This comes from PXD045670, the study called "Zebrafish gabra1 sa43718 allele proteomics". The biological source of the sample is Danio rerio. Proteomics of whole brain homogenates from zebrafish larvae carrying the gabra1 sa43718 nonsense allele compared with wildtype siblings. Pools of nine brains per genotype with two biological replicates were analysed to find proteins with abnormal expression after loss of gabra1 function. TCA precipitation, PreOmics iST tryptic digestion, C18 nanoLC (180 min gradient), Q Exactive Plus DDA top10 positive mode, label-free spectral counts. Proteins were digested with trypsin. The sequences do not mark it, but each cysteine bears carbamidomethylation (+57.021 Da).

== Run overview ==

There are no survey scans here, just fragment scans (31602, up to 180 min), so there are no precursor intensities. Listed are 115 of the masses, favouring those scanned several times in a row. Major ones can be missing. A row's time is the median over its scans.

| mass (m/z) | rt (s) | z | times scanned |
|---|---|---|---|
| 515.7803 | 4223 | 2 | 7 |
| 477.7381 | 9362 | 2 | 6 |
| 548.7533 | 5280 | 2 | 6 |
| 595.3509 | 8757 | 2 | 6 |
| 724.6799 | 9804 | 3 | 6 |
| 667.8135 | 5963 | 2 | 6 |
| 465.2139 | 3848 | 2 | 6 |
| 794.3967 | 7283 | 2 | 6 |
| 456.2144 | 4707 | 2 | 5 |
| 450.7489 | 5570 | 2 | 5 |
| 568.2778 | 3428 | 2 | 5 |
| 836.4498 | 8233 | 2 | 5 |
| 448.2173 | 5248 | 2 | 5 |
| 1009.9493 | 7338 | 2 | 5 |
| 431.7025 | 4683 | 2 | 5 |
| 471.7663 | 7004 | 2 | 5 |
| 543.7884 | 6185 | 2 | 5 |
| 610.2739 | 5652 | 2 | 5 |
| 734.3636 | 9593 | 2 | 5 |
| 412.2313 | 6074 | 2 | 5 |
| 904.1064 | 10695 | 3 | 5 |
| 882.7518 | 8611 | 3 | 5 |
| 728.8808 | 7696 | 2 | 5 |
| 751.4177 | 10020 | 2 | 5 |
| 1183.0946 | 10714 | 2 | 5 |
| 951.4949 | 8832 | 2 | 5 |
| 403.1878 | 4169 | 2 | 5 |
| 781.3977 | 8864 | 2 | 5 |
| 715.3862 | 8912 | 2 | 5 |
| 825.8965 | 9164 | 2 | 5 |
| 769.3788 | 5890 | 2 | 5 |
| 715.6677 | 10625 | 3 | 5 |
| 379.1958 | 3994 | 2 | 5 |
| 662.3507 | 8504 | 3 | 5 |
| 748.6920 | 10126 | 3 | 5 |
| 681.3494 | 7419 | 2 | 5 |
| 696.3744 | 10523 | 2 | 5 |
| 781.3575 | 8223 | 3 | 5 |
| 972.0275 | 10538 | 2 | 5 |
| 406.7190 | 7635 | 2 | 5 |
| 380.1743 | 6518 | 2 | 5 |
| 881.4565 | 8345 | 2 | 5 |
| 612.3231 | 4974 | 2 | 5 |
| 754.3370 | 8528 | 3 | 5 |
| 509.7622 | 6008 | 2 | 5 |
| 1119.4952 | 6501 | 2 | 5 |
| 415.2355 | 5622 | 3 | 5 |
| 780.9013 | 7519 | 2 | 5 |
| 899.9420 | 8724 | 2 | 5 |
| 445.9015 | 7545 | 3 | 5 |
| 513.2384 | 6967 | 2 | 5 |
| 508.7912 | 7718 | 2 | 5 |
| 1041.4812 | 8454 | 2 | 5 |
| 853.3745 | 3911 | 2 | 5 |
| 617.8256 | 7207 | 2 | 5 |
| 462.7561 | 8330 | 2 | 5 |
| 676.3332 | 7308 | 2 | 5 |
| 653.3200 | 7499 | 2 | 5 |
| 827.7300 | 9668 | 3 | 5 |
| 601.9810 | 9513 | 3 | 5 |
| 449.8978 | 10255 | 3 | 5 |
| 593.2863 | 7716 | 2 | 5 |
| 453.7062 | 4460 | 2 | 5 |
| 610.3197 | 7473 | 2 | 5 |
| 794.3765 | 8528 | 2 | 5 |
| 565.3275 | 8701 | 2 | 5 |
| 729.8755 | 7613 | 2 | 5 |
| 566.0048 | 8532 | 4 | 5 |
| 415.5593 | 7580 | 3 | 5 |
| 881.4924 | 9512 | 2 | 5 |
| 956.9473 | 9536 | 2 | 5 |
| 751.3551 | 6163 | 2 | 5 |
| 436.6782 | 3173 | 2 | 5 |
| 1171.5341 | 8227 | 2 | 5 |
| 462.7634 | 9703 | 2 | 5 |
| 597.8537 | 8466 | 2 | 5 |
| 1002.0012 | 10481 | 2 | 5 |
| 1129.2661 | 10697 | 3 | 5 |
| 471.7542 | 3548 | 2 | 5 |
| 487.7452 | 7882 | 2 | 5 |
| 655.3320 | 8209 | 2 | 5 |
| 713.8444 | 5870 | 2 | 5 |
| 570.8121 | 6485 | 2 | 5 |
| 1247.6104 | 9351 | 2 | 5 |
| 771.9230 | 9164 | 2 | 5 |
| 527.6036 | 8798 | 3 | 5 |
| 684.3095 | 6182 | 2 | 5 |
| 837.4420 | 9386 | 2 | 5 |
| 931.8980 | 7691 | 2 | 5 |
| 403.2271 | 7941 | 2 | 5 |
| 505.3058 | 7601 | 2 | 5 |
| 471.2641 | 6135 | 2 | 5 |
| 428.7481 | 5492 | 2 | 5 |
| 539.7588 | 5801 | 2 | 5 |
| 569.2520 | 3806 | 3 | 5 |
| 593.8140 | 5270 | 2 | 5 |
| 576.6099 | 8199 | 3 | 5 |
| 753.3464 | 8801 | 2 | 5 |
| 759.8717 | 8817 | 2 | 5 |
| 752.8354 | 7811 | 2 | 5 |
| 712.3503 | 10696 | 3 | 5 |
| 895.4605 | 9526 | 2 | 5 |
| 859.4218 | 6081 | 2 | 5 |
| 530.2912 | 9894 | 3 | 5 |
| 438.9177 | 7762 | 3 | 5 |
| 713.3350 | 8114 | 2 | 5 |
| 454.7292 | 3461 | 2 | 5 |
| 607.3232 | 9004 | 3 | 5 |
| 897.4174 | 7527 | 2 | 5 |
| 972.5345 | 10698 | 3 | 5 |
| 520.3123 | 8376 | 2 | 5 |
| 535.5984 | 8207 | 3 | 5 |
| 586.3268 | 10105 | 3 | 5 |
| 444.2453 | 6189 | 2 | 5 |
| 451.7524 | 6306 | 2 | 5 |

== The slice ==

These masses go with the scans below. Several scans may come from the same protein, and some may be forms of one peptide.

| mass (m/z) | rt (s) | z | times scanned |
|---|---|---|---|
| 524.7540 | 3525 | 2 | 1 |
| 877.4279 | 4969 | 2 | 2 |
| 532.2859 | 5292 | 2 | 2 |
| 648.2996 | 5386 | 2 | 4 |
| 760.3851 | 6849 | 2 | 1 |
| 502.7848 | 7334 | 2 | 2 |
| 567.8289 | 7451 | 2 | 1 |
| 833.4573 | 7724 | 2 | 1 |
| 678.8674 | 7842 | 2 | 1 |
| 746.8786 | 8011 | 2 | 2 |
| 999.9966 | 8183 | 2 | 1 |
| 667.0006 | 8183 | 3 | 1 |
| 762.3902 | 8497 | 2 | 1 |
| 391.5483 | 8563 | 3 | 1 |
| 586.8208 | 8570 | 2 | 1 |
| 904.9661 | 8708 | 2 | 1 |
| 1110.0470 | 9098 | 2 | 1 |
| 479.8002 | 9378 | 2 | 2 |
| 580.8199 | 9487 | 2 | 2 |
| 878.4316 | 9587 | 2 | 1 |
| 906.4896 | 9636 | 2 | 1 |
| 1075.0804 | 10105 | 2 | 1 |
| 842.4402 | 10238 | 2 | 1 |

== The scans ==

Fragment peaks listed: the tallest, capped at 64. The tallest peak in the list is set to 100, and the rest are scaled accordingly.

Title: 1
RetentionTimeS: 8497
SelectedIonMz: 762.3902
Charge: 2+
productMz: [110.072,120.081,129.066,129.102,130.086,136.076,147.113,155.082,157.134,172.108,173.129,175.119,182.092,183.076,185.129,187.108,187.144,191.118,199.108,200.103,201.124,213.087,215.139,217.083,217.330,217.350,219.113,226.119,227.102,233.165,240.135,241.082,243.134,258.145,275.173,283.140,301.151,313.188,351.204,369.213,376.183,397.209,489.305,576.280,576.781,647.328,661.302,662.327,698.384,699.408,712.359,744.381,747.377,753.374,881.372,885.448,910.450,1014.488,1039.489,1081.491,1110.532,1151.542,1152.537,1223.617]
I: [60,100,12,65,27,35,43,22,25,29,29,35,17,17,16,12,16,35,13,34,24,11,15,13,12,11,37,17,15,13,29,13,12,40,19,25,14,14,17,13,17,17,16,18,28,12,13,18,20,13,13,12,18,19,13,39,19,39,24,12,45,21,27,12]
Marked peaks:
ion	m/z
y1	175.119
y7	885.448
y8	1014.488
y9	1151.542
y9++	576.280
b2	201.124
b3	258.145
b3-H2O	240.135
a2	173.129
imm. H	110.072
imm. F	120.081
imm. Y	136.076
y9++ isotope	576.781
y9 isotope	1152.537
Rank 1: VTGLHEGTEYIFR via the M+2 peak
Estimated confidence: 0.99

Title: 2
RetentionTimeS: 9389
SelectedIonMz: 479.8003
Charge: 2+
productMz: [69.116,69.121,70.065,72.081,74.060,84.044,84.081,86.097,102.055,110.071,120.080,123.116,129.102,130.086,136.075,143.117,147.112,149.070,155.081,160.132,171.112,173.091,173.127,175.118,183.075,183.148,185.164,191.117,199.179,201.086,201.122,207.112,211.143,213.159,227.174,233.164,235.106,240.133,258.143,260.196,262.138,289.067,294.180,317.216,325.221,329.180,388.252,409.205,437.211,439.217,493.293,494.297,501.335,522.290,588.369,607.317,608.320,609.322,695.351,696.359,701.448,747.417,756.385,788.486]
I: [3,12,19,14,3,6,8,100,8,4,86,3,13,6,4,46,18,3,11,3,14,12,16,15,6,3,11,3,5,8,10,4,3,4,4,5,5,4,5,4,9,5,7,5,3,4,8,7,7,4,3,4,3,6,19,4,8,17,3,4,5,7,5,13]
Marked peaks:
ion	m/z
y1	147.112
y2	260.196
y3	317.216
y4	388.252
y5	501.335
y6	588.369
y7	701.448
y8	788.486
b2	171.112
b3	258.143
y1-H2O	129.102
y1-NH3	130.086
b3-H2O	240.133
a2	143.117
int SIAG	329.180
imm. K-NH3	84.081
imm. L/I	86.097
Rank 1: GLSISIAGLK
Estimated confidence: 0.99

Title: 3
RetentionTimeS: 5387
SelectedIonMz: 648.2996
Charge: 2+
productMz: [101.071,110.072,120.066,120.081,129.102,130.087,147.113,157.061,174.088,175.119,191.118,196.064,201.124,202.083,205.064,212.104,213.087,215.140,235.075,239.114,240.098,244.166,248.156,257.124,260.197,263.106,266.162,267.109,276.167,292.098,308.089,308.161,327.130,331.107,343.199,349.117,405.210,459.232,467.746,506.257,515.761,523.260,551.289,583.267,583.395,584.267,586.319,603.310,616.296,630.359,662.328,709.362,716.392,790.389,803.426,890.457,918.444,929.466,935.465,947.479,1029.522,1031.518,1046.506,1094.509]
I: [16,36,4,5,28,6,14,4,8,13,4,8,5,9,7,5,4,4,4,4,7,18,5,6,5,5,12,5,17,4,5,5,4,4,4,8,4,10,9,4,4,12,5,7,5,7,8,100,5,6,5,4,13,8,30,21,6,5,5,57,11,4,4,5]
Marked peaks:
ion	m/z
y1	175.119
y2	276.167
y3	405.210
y4	506.257
y5	603.310
y6	716.392
y7	803.426
y8	890.457
y9	947.479
y10	1094.509
b2	202.083
b3	349.117
y9-H2O	929.466
b3-H2O	331.107
a2	174.088
parent-CH4SO++	616.296
int SL	201.124
int M(+15.99)G	205.064
int SM(+15.99)	235.075
int SM(+15.99)G	292.098
Rank 1: NSM(+15.99)GSSLPTETR
Estimated confidence: 0.99

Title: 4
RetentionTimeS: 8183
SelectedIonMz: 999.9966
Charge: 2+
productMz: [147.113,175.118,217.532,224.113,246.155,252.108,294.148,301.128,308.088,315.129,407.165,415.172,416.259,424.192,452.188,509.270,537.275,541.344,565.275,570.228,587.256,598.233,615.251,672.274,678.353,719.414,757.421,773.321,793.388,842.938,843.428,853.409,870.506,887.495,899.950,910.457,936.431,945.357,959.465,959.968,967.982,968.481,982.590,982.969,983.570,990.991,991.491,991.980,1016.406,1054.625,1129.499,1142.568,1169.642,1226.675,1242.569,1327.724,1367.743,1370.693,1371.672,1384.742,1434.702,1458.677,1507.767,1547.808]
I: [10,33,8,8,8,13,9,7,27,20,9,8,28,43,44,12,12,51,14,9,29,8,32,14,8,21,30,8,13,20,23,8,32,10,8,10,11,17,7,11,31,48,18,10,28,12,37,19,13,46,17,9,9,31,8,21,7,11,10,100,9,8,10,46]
Marked peaks:
ion	m/z
y1	175.118
y2	246.155
y5	541.344
y7	757.421
y8	870.506
y10	1054.625
y11	1169.642
y12	1226.675
y13	1327.724
y14	1384.742
y15	1547.808
y16++	842.938
y17++	899.950
b3	315.129
b4	452.188
b5	615.251
b6	672.274
b7	773.321
b9	945.357
b10	1016.406
b11	1129.499
b12	1242.569
b5-NH3	598.233
a4	424.192
a5	587.256
parent-H2O++	990.991
parent-NH3++	991.491
int NH-CO	224.113
int NH	252.108
int HY	301.128
int NHY	415.172
Rank 1: AENHYGTGDAIISEPVVAR
Estimated confidence: 0.99

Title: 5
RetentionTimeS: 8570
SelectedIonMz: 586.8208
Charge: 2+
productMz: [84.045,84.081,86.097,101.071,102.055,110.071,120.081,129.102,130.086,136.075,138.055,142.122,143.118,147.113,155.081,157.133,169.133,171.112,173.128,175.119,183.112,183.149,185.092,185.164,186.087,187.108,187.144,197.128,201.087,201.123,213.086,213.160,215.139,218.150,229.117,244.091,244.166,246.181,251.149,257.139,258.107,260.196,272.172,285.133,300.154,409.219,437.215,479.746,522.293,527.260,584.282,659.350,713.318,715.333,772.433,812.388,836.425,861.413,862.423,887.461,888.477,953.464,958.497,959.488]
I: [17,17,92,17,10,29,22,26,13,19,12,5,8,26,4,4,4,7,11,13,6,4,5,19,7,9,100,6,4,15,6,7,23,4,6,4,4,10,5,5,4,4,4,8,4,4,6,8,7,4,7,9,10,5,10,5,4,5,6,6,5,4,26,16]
Marked peaks:
ion	m/z
y1	147.113
y2	246.181
y4	522.293
y5	659.350
y6	772.433
y7	887.461
y8	958.497
b2	215.139
y1-H2O	129.102
y1-NH3	130.086
b2-H2O	197.128
a2	187.144
int DL-CO	201.123
int DL	229.117
int LH	251.149
int HF-CO	257.139
int HF	285.133
int IAD	300.154
int ADLH	437.215
int LHFE	527.260
imm. E-H2O	84.045
imm. K-NH3	84.081
imm. L/I	86.097
imm. E	102.055
imm. H	110.071
imm. F	120.081
Rank 1: TIADLHFEVK
Estimated confidence: 0.99

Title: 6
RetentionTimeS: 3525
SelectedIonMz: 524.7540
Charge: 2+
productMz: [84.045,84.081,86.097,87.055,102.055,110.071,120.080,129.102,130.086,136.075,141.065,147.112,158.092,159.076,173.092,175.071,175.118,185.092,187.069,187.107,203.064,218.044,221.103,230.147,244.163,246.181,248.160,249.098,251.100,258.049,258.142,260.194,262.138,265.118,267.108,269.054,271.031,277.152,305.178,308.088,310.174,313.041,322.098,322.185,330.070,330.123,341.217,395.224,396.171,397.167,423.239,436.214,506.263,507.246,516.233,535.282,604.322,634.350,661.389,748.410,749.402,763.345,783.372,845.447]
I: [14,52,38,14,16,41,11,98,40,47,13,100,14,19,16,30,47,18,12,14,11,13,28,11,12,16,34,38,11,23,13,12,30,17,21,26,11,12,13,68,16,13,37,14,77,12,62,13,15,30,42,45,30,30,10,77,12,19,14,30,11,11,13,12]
Marked peaks:
ion	m/z
y1	175.118
y4	436.214
y5	535.282
y6	634.350
b2	187.069
y1-NH3	158.092
a2	159.076
imm. E-H2O	84.045
imm. N	87.055
imm. E	102.055
Rank 1: GENNVVSSSR
Estimated confidence: 0.90

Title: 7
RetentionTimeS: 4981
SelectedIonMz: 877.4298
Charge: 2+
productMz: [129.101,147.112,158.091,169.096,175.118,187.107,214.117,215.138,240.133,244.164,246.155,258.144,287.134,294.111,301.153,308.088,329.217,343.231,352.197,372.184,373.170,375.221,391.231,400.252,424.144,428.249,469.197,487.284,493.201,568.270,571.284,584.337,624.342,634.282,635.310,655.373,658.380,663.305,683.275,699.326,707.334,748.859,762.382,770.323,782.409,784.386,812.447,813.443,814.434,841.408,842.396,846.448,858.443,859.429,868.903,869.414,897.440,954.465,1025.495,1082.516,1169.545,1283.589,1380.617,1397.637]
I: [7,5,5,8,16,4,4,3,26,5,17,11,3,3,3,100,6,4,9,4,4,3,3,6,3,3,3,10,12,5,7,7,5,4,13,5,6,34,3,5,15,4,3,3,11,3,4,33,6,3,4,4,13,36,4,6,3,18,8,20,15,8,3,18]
Marked peaks:
ion	m/z
y1	147.112
y3	343.231
y4	400.252
y5	487.284
y6	624.342
y8	782.409
y9	897.440
y10	954.465
y11	1025.495
y12	1082.516
y13	1169.545
y14	1283.589
y15	1397.637
y15++	699.326
y16++	748.859
b2	187.107
b3	258.144
b14++	634.282
y1-H2O	129.101
y15-NH3	1380.617
b2-H2O	169.096
b3-H2O	240.133
b6-NH3	568.270
parent-NH3++	868.903
int SAVN	372.184
Rank 1: VSAVNNSGAGDASHSGPVK
Estimated confidence: 0.99

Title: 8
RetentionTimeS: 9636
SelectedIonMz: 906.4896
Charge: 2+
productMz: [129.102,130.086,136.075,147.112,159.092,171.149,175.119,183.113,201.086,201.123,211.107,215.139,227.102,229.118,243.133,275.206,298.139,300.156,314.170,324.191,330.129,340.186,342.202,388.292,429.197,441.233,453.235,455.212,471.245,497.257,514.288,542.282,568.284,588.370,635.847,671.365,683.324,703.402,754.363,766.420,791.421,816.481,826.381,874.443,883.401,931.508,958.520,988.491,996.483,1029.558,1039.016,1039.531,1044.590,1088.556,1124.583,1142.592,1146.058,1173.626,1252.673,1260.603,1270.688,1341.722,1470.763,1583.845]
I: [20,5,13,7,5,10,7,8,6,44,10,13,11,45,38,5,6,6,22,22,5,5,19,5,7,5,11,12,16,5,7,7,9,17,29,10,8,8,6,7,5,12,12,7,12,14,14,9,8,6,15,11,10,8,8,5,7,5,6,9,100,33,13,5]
Marked peaks:
ion	m/z
y1	147.112
y2	275.206
y3	388.292
y5	588.370
y6	703.402
y7	816.481
y8	931.508
y9	1044.590
y10	1173.626
y11	1270.688
y11++	635.847
y12	1341.722
y12++	671.365
y13	1470.763
y14	1583.845
b2	229.118
b3	342.202
b4	471.245
b5	542.282
b9	996.483
y1-H2O	129.102
y1-NH3	130.086
y9-NH3++	514.288
y11-H2O	1252.673
b2-H2O	211.107
b3-H2O	324.191
b4-H2O	453.235
a2	201.123
int EA	201.086
int LE-CO	215.139
int PE	227.102
int LE	243.133
int EAP	298.139
int LDA	300.156
int LEA	314.170
int PEI	340.186
int LDAE	429.197
int PEID	455.212
int PEIDLD	683.324
Rank 1: EVLEAPEIDLDAELKK
Estimated confidence: 0.99

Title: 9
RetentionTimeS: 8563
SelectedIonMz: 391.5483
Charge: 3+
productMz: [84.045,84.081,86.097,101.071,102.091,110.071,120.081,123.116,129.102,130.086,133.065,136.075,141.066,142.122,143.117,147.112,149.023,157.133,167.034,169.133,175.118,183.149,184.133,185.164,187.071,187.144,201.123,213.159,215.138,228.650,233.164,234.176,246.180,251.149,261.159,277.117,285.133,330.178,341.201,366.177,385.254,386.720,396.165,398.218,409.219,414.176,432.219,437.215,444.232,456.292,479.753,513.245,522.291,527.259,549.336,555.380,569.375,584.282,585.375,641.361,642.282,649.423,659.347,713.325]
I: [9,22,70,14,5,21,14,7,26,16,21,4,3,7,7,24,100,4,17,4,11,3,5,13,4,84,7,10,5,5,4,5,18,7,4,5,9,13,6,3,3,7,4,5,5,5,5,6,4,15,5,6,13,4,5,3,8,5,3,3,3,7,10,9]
The same neutral mass as scan 5, in a different charge state and at about the same time. Shared peaks include that scan's b2, y1, y2, y4 and y5.
Marked peaks:
ion	m/z
y1	147.112
y2	246.180
y4	522.291
y5	659.347
y5++	330.178
y6++	386.720
y7++	444.232
y8++	479.753
b2	215.138
y1-H2O	129.102
y1-NH3	130.086
a2	187.144
int AD	187.071
int LH	251.149
int FE	277.117
int HF	285.133
int DLH	366.177
int HFE-H2O	396.165
int LHF	398.218
int HFE	414.176
int ADLH	437.215
int DLHF	513.245
int LHFE	527.259
imm. E-H2O	84.045
imm. K-NH3	84.081
imm. L/I	86.097
imm. H	110.071
imm. F	120.081
Rank 1: TIADLHFEVK
Estimated confidence: 0.99

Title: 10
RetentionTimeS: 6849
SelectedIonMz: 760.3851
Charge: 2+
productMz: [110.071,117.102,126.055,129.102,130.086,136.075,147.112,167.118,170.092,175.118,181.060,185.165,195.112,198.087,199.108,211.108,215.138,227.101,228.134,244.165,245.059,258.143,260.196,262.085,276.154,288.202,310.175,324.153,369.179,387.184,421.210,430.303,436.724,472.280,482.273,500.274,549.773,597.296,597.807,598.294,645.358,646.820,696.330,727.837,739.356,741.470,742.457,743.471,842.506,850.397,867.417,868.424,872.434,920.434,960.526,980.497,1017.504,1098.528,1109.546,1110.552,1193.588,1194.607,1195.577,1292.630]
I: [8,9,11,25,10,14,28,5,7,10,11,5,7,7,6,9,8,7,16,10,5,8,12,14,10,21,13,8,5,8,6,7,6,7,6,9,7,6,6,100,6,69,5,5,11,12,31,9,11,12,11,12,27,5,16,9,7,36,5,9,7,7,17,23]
Marked peaks:
ion	m/z
y1	147.112
y2	276.154
y8	872.434
y8++	436.724
y10	1098.528
y10++	549.773
y11	1195.577
y11++	598.294
y12	1292.630
y12++	646.820
b2	228.134
y1-H2O	129.102
y1-NH3	130.086
y2-H2O	258.143
y3-H2O	387.184
b2-NH3	211.108
int PP-CO	167.118
int PP	195.112
int PE-CO	199.108
int PE	227.101
int PPE	324.153
int PPPE	421.210
Rank 1: VQPPPEPVAAEEEK
Estimated confidence: 0.90

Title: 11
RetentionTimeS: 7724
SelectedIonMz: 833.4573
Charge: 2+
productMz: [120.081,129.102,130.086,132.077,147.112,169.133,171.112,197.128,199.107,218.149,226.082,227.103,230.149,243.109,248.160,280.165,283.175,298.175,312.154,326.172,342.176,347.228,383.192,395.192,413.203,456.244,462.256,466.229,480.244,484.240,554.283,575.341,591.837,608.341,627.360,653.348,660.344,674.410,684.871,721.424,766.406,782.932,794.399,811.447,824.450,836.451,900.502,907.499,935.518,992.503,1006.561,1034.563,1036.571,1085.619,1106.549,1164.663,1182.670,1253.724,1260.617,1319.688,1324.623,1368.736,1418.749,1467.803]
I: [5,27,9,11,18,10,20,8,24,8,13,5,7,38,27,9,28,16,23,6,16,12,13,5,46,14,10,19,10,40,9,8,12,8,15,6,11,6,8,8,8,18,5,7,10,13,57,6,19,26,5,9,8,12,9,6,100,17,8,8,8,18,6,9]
Marked peaks:
ion	m/z
y1	147.112
y2	248.160
y3	347.228
y4	462.256
y5	575.341
y6	674.410
y8	900.502
y10	1085.619
y11	1182.670
y11++	591.837
y12++	627.360
y13	1368.736
y13++	684.871
y14	1467.803
y15++	782.932
b2	199.107
b3	298.175
b4	413.203
b5	484.240
b8	766.406
b10	992.503
b13	1319.688
b13++	660.344
b14	1418.749
y1-H2O	129.102
y1-NH3	130.086
y2-H2O	230.149
y11-H2O	1164.663
b3-H2O	280.165
b4-H2O	395.192
b5-H2O	466.229
a2	171.112
a5	456.244
parent-H2O++	824.450
int PV-CO	169.133
int PV	197.128
int PE	227.103
int PGK	283.175
int PVD	312.154
int PEV	326.172
int PVDA	383.192
int PVDAP	480.244
int PEVLD	554.283
int PGKPEV	608.341
int PEVLDV	653.348
Rank 1: TPVDAPGKPEVLDVTK
Estimated confidence: 0.99

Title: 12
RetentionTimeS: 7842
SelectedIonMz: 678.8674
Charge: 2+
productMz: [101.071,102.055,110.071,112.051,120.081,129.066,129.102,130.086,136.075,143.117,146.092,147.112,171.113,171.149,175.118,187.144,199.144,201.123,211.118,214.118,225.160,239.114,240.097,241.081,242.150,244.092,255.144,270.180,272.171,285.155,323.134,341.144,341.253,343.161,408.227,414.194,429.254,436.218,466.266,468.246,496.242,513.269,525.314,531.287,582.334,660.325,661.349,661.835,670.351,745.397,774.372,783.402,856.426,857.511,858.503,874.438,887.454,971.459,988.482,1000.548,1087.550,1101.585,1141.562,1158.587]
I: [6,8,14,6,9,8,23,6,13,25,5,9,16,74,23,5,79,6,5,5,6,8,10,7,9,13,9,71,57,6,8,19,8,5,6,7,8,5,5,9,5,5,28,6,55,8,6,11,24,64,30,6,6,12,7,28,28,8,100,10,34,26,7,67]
Marked peaks:
ion	m/z
y1	175.118
y2	272.171
y5	525.314
y6	582.334
y7	745.397
y8	874.438
y9	988.482
y10	1087.550
y11	1158.587
b2	199.144
b3	270.180
y2-NH3	255.144
y8-H2O	856.426
y9-NH3	971.459
y11-NH3	1141.562
b5-NH3	466.266
a2	171.149
parent-NH3++	670.351
int VA-CO	143.117
int VA	171.113
int VN	214.118
int NE	244.092
int AVN	285.155
int VNE	343.161
int AVNE	414.194
imm. E	102.055
imm. Y	136.075
Rank 1: VVAVNEYGPGVPR
Estimated confidence: 0.99
Further peaks fit a co-eluting peptide: QQTLLNEENLR, charge 2, m/z 679.36; its peaks: y4 531.287, y5 660.325, y6 774.372, y7 887.454, y9 1101.585

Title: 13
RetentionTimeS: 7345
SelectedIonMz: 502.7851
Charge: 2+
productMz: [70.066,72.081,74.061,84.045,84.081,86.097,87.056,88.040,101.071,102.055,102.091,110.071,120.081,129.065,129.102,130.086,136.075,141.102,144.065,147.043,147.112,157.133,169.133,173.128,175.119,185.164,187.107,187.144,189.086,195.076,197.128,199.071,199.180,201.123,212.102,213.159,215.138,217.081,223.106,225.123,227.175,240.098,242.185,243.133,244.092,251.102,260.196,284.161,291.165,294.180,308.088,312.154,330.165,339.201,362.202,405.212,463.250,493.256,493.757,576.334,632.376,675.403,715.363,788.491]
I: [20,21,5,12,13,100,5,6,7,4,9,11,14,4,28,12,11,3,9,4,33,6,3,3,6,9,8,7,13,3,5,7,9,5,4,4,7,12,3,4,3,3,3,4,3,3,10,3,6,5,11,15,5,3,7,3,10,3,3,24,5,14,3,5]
Marked peaks:
ion	m/z
y1	147.112
y3	291.165
y4	362.202
y5	463.250
y6	576.334
y7	675.403
y8	788.491
b2	217.081
b3	330.165
y1-H2O	129.102
y1-NH3	130.086
b2-H2O	199.071
b3-H2O	312.154
a1	88.040
a2	189.086
int AG-CO	101.071
int AG	129.065
int LV-CO	185.164
int TL-CO	187.144
int TL-H2O	197.128
int LV	213.159
int TL	215.138
imm. V	72.081
imm. T	74.061
imm. K-NH3	84.081
imm. L/I	86.097
Rank 1: DTLVLTAGSK
Estimated confidence: 0.99

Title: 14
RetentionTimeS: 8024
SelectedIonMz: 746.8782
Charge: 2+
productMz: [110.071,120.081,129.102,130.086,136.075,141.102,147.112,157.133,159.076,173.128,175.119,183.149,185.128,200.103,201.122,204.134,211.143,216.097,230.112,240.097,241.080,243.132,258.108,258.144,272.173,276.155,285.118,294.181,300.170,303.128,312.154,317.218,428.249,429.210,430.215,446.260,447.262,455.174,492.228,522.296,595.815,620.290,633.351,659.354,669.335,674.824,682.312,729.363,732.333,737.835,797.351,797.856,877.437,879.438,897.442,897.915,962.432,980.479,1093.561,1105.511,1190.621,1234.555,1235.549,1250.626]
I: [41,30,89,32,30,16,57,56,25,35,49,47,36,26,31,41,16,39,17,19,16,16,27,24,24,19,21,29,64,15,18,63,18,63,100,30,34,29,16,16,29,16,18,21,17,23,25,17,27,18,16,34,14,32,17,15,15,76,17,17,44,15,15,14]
Marked peaks:
ion	m/z
y1	147.112
y2	294.181
y4	522.296
y5	659.354
y7	879.438
y8	980.479
y9	1093.561
y10	1190.621
y10++	595.815
b2	159.076
b3	216.097
b4	303.128
y1-H2O	129.102
y1-NH3	130.086
b4-H2O	285.118
int PITGYH	669.335
imm. H	110.071
imm. F	120.081
imm. Y	136.075
Rank 1: TGGSPITGYHVEFK
Estimated confidence: 0.99

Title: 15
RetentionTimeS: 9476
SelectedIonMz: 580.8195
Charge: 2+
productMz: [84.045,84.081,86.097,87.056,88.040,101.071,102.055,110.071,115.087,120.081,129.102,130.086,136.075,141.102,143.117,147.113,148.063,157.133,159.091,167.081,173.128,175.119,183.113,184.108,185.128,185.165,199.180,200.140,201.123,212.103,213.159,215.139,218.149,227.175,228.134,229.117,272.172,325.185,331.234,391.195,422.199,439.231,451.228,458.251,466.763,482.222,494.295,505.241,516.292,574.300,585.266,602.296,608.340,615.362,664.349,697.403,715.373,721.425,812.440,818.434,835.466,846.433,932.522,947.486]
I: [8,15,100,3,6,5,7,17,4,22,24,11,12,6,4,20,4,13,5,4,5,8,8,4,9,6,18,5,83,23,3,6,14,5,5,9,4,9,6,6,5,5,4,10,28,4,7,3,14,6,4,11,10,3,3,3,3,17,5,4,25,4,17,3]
Marked peaks:
ion	m/z
y1	147.113
y2	218.149
y3	331.234
y4	494.295
y5	608.340
y6	721.425
y7	835.466
y8	932.522
y8++	466.763
b2	229.117
y1-H2O	129.102
y1-NH3	130.086
y2-H2O	200.140
y7-NH3	818.434
y8-NH3++	458.251
b4-H2O	422.199
a1	88.040
a2	201.123
int IA-CO	157.133
int PN-CO	184.108
int IA	185.128
int PN	212.103
int NL	228.134
int LPN	325.185
int LNY	391.195
int PNLN	439.231
int NLNY	505.241
int PNLNY	602.296
int PNLNYI	715.373
imm. K-NH3	84.081
imm. L/I	86.097
imm. N	87.056
imm. Y	136.075
Rank 1: DLPNLNYIAK
Estimated confidence: 0.99

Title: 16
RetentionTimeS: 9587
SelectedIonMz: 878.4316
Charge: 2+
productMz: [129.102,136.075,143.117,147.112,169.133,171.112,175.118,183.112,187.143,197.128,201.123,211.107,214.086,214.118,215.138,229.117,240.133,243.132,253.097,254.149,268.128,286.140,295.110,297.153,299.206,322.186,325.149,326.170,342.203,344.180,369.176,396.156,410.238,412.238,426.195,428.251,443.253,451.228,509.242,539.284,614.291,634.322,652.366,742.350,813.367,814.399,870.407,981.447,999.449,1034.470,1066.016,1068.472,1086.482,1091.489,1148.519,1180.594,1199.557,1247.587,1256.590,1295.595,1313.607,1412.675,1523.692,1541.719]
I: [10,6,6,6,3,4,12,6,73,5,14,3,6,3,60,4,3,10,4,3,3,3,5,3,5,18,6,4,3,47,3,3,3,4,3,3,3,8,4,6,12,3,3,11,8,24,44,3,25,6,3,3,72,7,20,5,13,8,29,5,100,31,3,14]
Marked peaks:
ion	m/z
y1	175.118
y2	322.186
y3	451.228
y4	614.291
y5	742.350
y7	870.407
y8	999.449
y9	1086.482
y10	1199.557
y11	1256.590
y12	1313.607
y13	1412.675
y14	1541.719
b2	215.138
b3	344.180
b4	443.253
y8-H2O	981.447
y9-H2O	1068.472
y12-H2O	1295.595
b2-H2O	197.128
b3-H2O	326.170
b6-H2O	539.284
b7-H2O	652.366
a2	187.143
int GL-CO	143.117
int GL	171.112
int LS-H2O	183.112
int LS	201.123
int EV-H2O	211.107
int VGG	214.118
int EV	229.117
int LE	243.132
int EVG-H2O	268.128
int EVG	286.140
int LEV	342.203
imm. Y	136.075
Rank 1: TLEVGGLSEGAQYEFR
Estimated confidence: 0.99
Further peaks fit a co-eluting peptide: LTFM(+15.99)VGGPEEEFNAAK, charge 2, m/z 878.42; its peaks: y1 147.112, b4 509.242, y9 1034.470, y11 1148.519, y12 1247.587

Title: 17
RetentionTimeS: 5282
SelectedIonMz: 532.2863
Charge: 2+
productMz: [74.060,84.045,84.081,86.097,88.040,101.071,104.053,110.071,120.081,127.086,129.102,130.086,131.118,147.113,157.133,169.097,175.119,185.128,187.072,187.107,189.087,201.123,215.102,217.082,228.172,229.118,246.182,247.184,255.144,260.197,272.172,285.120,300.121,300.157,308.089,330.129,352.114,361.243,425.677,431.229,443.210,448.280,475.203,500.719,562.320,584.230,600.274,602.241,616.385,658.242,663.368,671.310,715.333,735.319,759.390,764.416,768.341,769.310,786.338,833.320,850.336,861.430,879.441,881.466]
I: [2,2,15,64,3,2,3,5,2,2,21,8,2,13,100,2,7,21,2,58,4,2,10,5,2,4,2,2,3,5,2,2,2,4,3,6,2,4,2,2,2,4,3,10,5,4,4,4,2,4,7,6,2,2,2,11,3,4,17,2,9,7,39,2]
Marked peaks:
ion	m/z
y1	147.113
y2	260.197
y3	361.243
y4	448.280
y5	562.320
y6	663.368
y7	764.416
y8	879.441
b2	185.128
b3	300.157
y1-H2O	129.102
y1-NH3	130.086
y8-H2O	861.430
a2	157.133
int ST	189.087
int ID-CO	201.123
int DT	217.082
int ID	229.118
imm. T	74.060
imm. K-NH3	84.081
imm. L/I	86.097
imm. D	88.040
Rank 1: AIDTTNSTIK
Estimated confidence: 0.99

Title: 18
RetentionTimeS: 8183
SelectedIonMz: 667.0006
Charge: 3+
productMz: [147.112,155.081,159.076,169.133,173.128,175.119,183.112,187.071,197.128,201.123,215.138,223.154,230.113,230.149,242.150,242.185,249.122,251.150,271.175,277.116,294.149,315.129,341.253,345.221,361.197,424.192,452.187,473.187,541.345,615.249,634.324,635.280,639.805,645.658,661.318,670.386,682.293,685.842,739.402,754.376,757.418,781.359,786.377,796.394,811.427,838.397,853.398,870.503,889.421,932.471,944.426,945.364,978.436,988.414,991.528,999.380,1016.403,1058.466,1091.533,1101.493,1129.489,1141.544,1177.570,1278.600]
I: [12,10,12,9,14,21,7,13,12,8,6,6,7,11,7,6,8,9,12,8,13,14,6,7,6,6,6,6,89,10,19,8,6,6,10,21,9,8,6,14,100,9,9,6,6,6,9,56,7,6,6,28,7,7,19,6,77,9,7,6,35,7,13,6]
Same neutral mass as scan 4, in a different charge state and at about the same time. The peaks in common include scan 4's b5, b9, b10, b11, y1, y5, y7 and y8.
Marked peaks:
ion	m/z
y1	175.119
y3	345.221
y5	541.345
y5++	271.175
y6	670.386
y7	757.418
y8	870.503
b3	315.129
b4	452.187
b5	615.249
b9	945.364
b9++	473.187
b10	1016.403
b11	1129.489
y7-H2O	739.402
b10-NH3	999.380
a4	424.192
a10	988.414
a11	1101.493
parent-NH3+++	661.318
int GT	159.076
int PV-CO	169.133
int IS-CO	173.128
int IS-H2O	183.112
int DA	187.071
int PV	197.128
int IS	201.123
Rank 1: AENHYGTGDAIISEPVVAR
Estimated confidence: 0.99
Further peaks fit a co-eluting peptide: FENYVNNCFK, charge 2, m/z 667.79; its peaks: y1 147.112, b2 277.116, y5 682.293, y6 781.359, y7 944.426, y8 1058.466

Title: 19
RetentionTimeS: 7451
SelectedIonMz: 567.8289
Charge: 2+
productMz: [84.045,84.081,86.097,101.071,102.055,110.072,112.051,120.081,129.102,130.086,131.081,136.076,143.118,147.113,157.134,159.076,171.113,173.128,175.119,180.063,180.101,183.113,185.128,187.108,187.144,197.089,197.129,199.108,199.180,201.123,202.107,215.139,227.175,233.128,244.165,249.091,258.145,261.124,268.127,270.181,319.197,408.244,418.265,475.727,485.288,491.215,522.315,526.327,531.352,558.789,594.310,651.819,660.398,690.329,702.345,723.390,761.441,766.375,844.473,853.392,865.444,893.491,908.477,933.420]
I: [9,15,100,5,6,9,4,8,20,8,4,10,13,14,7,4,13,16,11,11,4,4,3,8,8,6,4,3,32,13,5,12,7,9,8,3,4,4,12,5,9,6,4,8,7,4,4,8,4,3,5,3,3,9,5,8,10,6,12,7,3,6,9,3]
Marked peaks:
ion	m/z
y1	147.113
y3	319.197
y4	418.265
y5	531.352
y6	660.398
y7	761.441
y8	908.477
b2	227.175
y1-H2O	129.102
y1-NH3	130.086
y2-NH3	201.123
y8-CH4SO	844.473
a2	199.180
int IM(+15.99)TE	491.215
imm. E-H2O	84.045
imm. K-NH3	84.081
imm. L/I	86.097
imm. E	102.055
Rank 1: IIM(+15.99)TELVTAK
Estimated confidence: 0.90

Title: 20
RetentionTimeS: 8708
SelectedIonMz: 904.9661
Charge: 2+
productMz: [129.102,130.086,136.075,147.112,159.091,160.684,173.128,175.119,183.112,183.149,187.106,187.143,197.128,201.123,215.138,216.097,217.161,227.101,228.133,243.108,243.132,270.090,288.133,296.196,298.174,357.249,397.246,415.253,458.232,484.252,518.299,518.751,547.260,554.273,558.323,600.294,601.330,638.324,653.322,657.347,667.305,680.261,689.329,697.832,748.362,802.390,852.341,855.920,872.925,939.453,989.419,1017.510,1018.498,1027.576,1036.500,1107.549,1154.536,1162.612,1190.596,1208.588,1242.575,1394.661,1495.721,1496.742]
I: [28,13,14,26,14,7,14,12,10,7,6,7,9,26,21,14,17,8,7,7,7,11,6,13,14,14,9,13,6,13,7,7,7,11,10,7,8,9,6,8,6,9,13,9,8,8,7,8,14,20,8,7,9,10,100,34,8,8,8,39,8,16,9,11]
Marked peaks:
ion	m/z
y1	147.112
y3	357.249
y6	558.323
y8	802.390
y9	939.453
y10	1036.500
y10++	518.751
y11	1107.549
y11++	554.273
y12	1208.588
y13	1394.661
y13++	697.832
y14	1495.721
y14++	748.362
b2	201.123
b4	415.253
b5	601.330
y1-H2O	129.102
y1-NH3	130.086
y10-H2O	1018.498
y13-NH3++	689.329
b2-H2O	183.112
b3-H2O	296.196
b4-H2O	397.246
a2	173.128
int TL-CO	187.143
int TL-H2O	197.128
int TL	215.138
int TW	288.133
int SPI	298.174
imm. W	159.091
Rank 1: VTLTWTAPHEDGGSPIK
Estimated confidence: 0.99

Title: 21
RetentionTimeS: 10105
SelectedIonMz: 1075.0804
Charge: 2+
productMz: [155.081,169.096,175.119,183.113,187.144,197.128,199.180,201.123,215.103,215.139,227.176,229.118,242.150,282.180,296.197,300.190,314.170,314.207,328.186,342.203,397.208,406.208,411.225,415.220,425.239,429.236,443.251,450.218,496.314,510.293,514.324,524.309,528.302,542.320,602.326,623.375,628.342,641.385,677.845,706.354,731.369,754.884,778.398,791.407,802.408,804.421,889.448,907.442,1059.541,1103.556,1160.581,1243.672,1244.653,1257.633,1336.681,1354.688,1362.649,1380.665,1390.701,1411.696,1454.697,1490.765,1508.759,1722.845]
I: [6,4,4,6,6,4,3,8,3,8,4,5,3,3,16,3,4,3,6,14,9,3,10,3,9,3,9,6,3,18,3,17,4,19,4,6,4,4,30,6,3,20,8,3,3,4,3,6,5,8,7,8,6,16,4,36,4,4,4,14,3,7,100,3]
Marked peaks:
ion	m/z
y4	450.218
y8	778.398
y9	907.442
y11	1103.556
y12	1160.581
y13	1257.633
y14	1354.688
y14++	677.845
y15	1411.696
y15++	706.354
y16	1508.759
y16++	754.884
y17++	804.421
y18	1722.845
b2	201.123
b3	314.207
b5	542.320
b6	641.385
y14-H2O	1336.681
y16-H2O	1490.765
b2-H2O	183.113
b3-H2O	296.197
b5-H2O	524.309
b6-H2O	623.375
a5	514.324
int PG	155.081
int TI-CO	187.144
int VP	197.128
int IL-CO	199.180
int DV	215.103
int TI	215.139
int IL	227.176
int LD	229.118
int LDV	328.186
int ILD	342.203
int PVEA	397.208
int PGPPG	406.208
int LDVP	425.239
int TILD	443.251
Rank 1: VTILDVPGPPGPVEASGISSEK
Estimated confidence: 0.90

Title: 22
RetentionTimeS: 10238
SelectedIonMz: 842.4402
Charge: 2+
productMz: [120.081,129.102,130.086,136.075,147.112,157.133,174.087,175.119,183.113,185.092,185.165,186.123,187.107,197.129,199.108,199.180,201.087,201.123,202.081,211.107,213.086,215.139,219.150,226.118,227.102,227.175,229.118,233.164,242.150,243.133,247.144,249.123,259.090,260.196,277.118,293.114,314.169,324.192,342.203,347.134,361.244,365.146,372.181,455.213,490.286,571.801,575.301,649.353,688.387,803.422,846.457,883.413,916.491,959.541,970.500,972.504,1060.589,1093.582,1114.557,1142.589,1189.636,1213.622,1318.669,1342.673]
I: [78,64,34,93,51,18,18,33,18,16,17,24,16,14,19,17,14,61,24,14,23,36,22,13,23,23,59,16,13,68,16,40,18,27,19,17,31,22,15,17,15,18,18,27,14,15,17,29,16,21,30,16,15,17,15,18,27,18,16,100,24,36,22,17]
Relative to scan 8, the neutral mass is about 128.10 Da lighter. The peaks in common include scan 8's b2, b3 and y1. Moved by the same mass: that scan's y3 to 260.196 (y2 here), y6 to 575.301 (y5 here), y7 to 688.387 (y6 here), y8 to 803.422 (y7 here), y9 to 916.491 (y8 here).
Marked peaks:
ion	m/z
y1	147.112
y2	260.196
y5	575.301
y6	688.387
y7	803.422
y8	916.491
y10	1142.589
y10++	571.801
y11	1213.622
y12	1342.673
b2	229.118
b3	342.203
y1-H2O	129.102
y1-NH3	130.086
b2-H2O	211.107
b3-H2O	324.192
a2	201.123
int LEA	314.169
int PEID	455.213
Rank 1: EVLEAPEIDLDAELK
Estimated confidence: 0.99
Further peaks fit a co-eluting peptide: NSYEETLDQLETLK, charge 2, m/z 841.91; its peaks: b2 202.081, y3 361.244, b3 365.146, y4 490.286, y7 846.457, y8 959.541, y9 1060.589, y11 1318.669

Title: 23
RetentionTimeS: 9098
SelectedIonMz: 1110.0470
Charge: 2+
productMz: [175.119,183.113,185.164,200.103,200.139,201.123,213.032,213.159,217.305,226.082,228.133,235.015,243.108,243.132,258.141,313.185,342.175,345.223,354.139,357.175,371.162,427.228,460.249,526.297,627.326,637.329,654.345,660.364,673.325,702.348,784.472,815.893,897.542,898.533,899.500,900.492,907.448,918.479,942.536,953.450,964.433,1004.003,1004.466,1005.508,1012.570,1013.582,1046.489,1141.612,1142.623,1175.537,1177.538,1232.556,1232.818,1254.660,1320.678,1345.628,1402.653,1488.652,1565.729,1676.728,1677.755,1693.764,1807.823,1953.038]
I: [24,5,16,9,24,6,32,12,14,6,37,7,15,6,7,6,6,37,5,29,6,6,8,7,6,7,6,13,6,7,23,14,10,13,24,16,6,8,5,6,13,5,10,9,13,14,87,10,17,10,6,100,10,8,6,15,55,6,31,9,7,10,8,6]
Marked peaks:
ion	m/z
y1	175.119
y3	345.223
y4	460.249
y6	660.364
y9	1046.489
y10	1175.537
y11	1232.556
y12	1345.628
y12++	673.325
y13	1402.653
y14	1565.729
y15	1693.764
y16	1807.823
b2	213.159
b5	526.297
b6	654.345
y15-NH3	1676.728
b6-NH3	637.329
a2	185.164
int TV-H2O	183.113
int AQ	200.103
int TV	201.123
int GIG	228.133
int QN	243.108
int LAQ	313.185
int GIGE	357.175
int LAQN	427.228
Rank 1: VLAQNQYGIGEPCETVDAVR
Estimated confidence: 0.99

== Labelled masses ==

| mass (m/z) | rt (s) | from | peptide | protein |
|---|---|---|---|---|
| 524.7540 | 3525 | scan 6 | GENNVVSSSR | ttn.1 |
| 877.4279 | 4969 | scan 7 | VSAVNNSGAGDASHSGPVK | ttn.1 |
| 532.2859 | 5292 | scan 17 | AIDTTNSTIK | ttn.1 |
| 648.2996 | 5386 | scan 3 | NSM(+15.99)GSSLPTETR | ttn.1 |
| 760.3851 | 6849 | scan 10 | VQPPPEPVAAEEEK | ttn.1 |
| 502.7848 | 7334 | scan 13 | DTLVLTAGSK | ttn.1 |
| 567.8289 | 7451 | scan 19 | IIM(+15.99)TELVTAK | ttn.1 |
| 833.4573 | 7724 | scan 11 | TPVDAPGKPEVLDVTK | ttn.1 |
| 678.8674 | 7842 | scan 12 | VVAVNEYGPGVPR | ttn.1 |
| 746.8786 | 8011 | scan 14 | TGGSPITGYHVEFK | ttn.1 |
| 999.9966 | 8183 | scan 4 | AENHYGTGDAIISEPVVAR | ttn.1 |
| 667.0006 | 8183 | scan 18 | AENHYGTGDAIISEPVVAR | ttn.1 |
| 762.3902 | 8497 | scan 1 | VTGLHEGTEYIFR via the M+2 peak | ttn.1 |
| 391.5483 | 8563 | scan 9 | TIADLHFEVK | ttn.1 |
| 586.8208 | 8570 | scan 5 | TIADLHFEVK | ttn.1 |
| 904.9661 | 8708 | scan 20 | VTLTWTAPHEDGGSPIK | ttn.1 |
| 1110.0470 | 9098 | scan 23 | VLAQNQYGIGEPCETVDAVR | ttn.1 |
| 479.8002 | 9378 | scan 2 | GLSISIAGLK | ttn.1 |
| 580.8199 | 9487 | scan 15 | DLPNLNYIAK | ttn.1 |
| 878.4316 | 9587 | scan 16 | TLEVGGLSEGAQYEFR | ttn.1 |
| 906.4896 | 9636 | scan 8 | EVLEAPEIDLDAELKK | ttn.1 |
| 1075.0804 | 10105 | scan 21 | VTILDVPGPPGPVEASGISSEK | ttn.1 |
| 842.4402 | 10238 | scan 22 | EVLEAPEIDLDAELK | ttn.1 |

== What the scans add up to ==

- Scans 1, 2, 3, 4, 5, 6, 7, 8, 9, 10, 11, 12, 13, 14, 15, 16, 17, 18, 19, 20, 21, 22 and 23: 21 peptides of Titin isoform X1 (ttn.1, A0AC58GHJ4). These scans cover residues 12879-12894, 13052-13064, 13144-13157, 13175-13184, 13197-13208, 13222-13231, 13255-13264, 13508-13523, 13786-13804, 13868-13883, 13919-13928, 14023-14032, 14182-14201, 14308-14317, 14460-14472, 14525-14538, 14790-14828, 14869-14887 and 14948-14957 of its 27553 residues.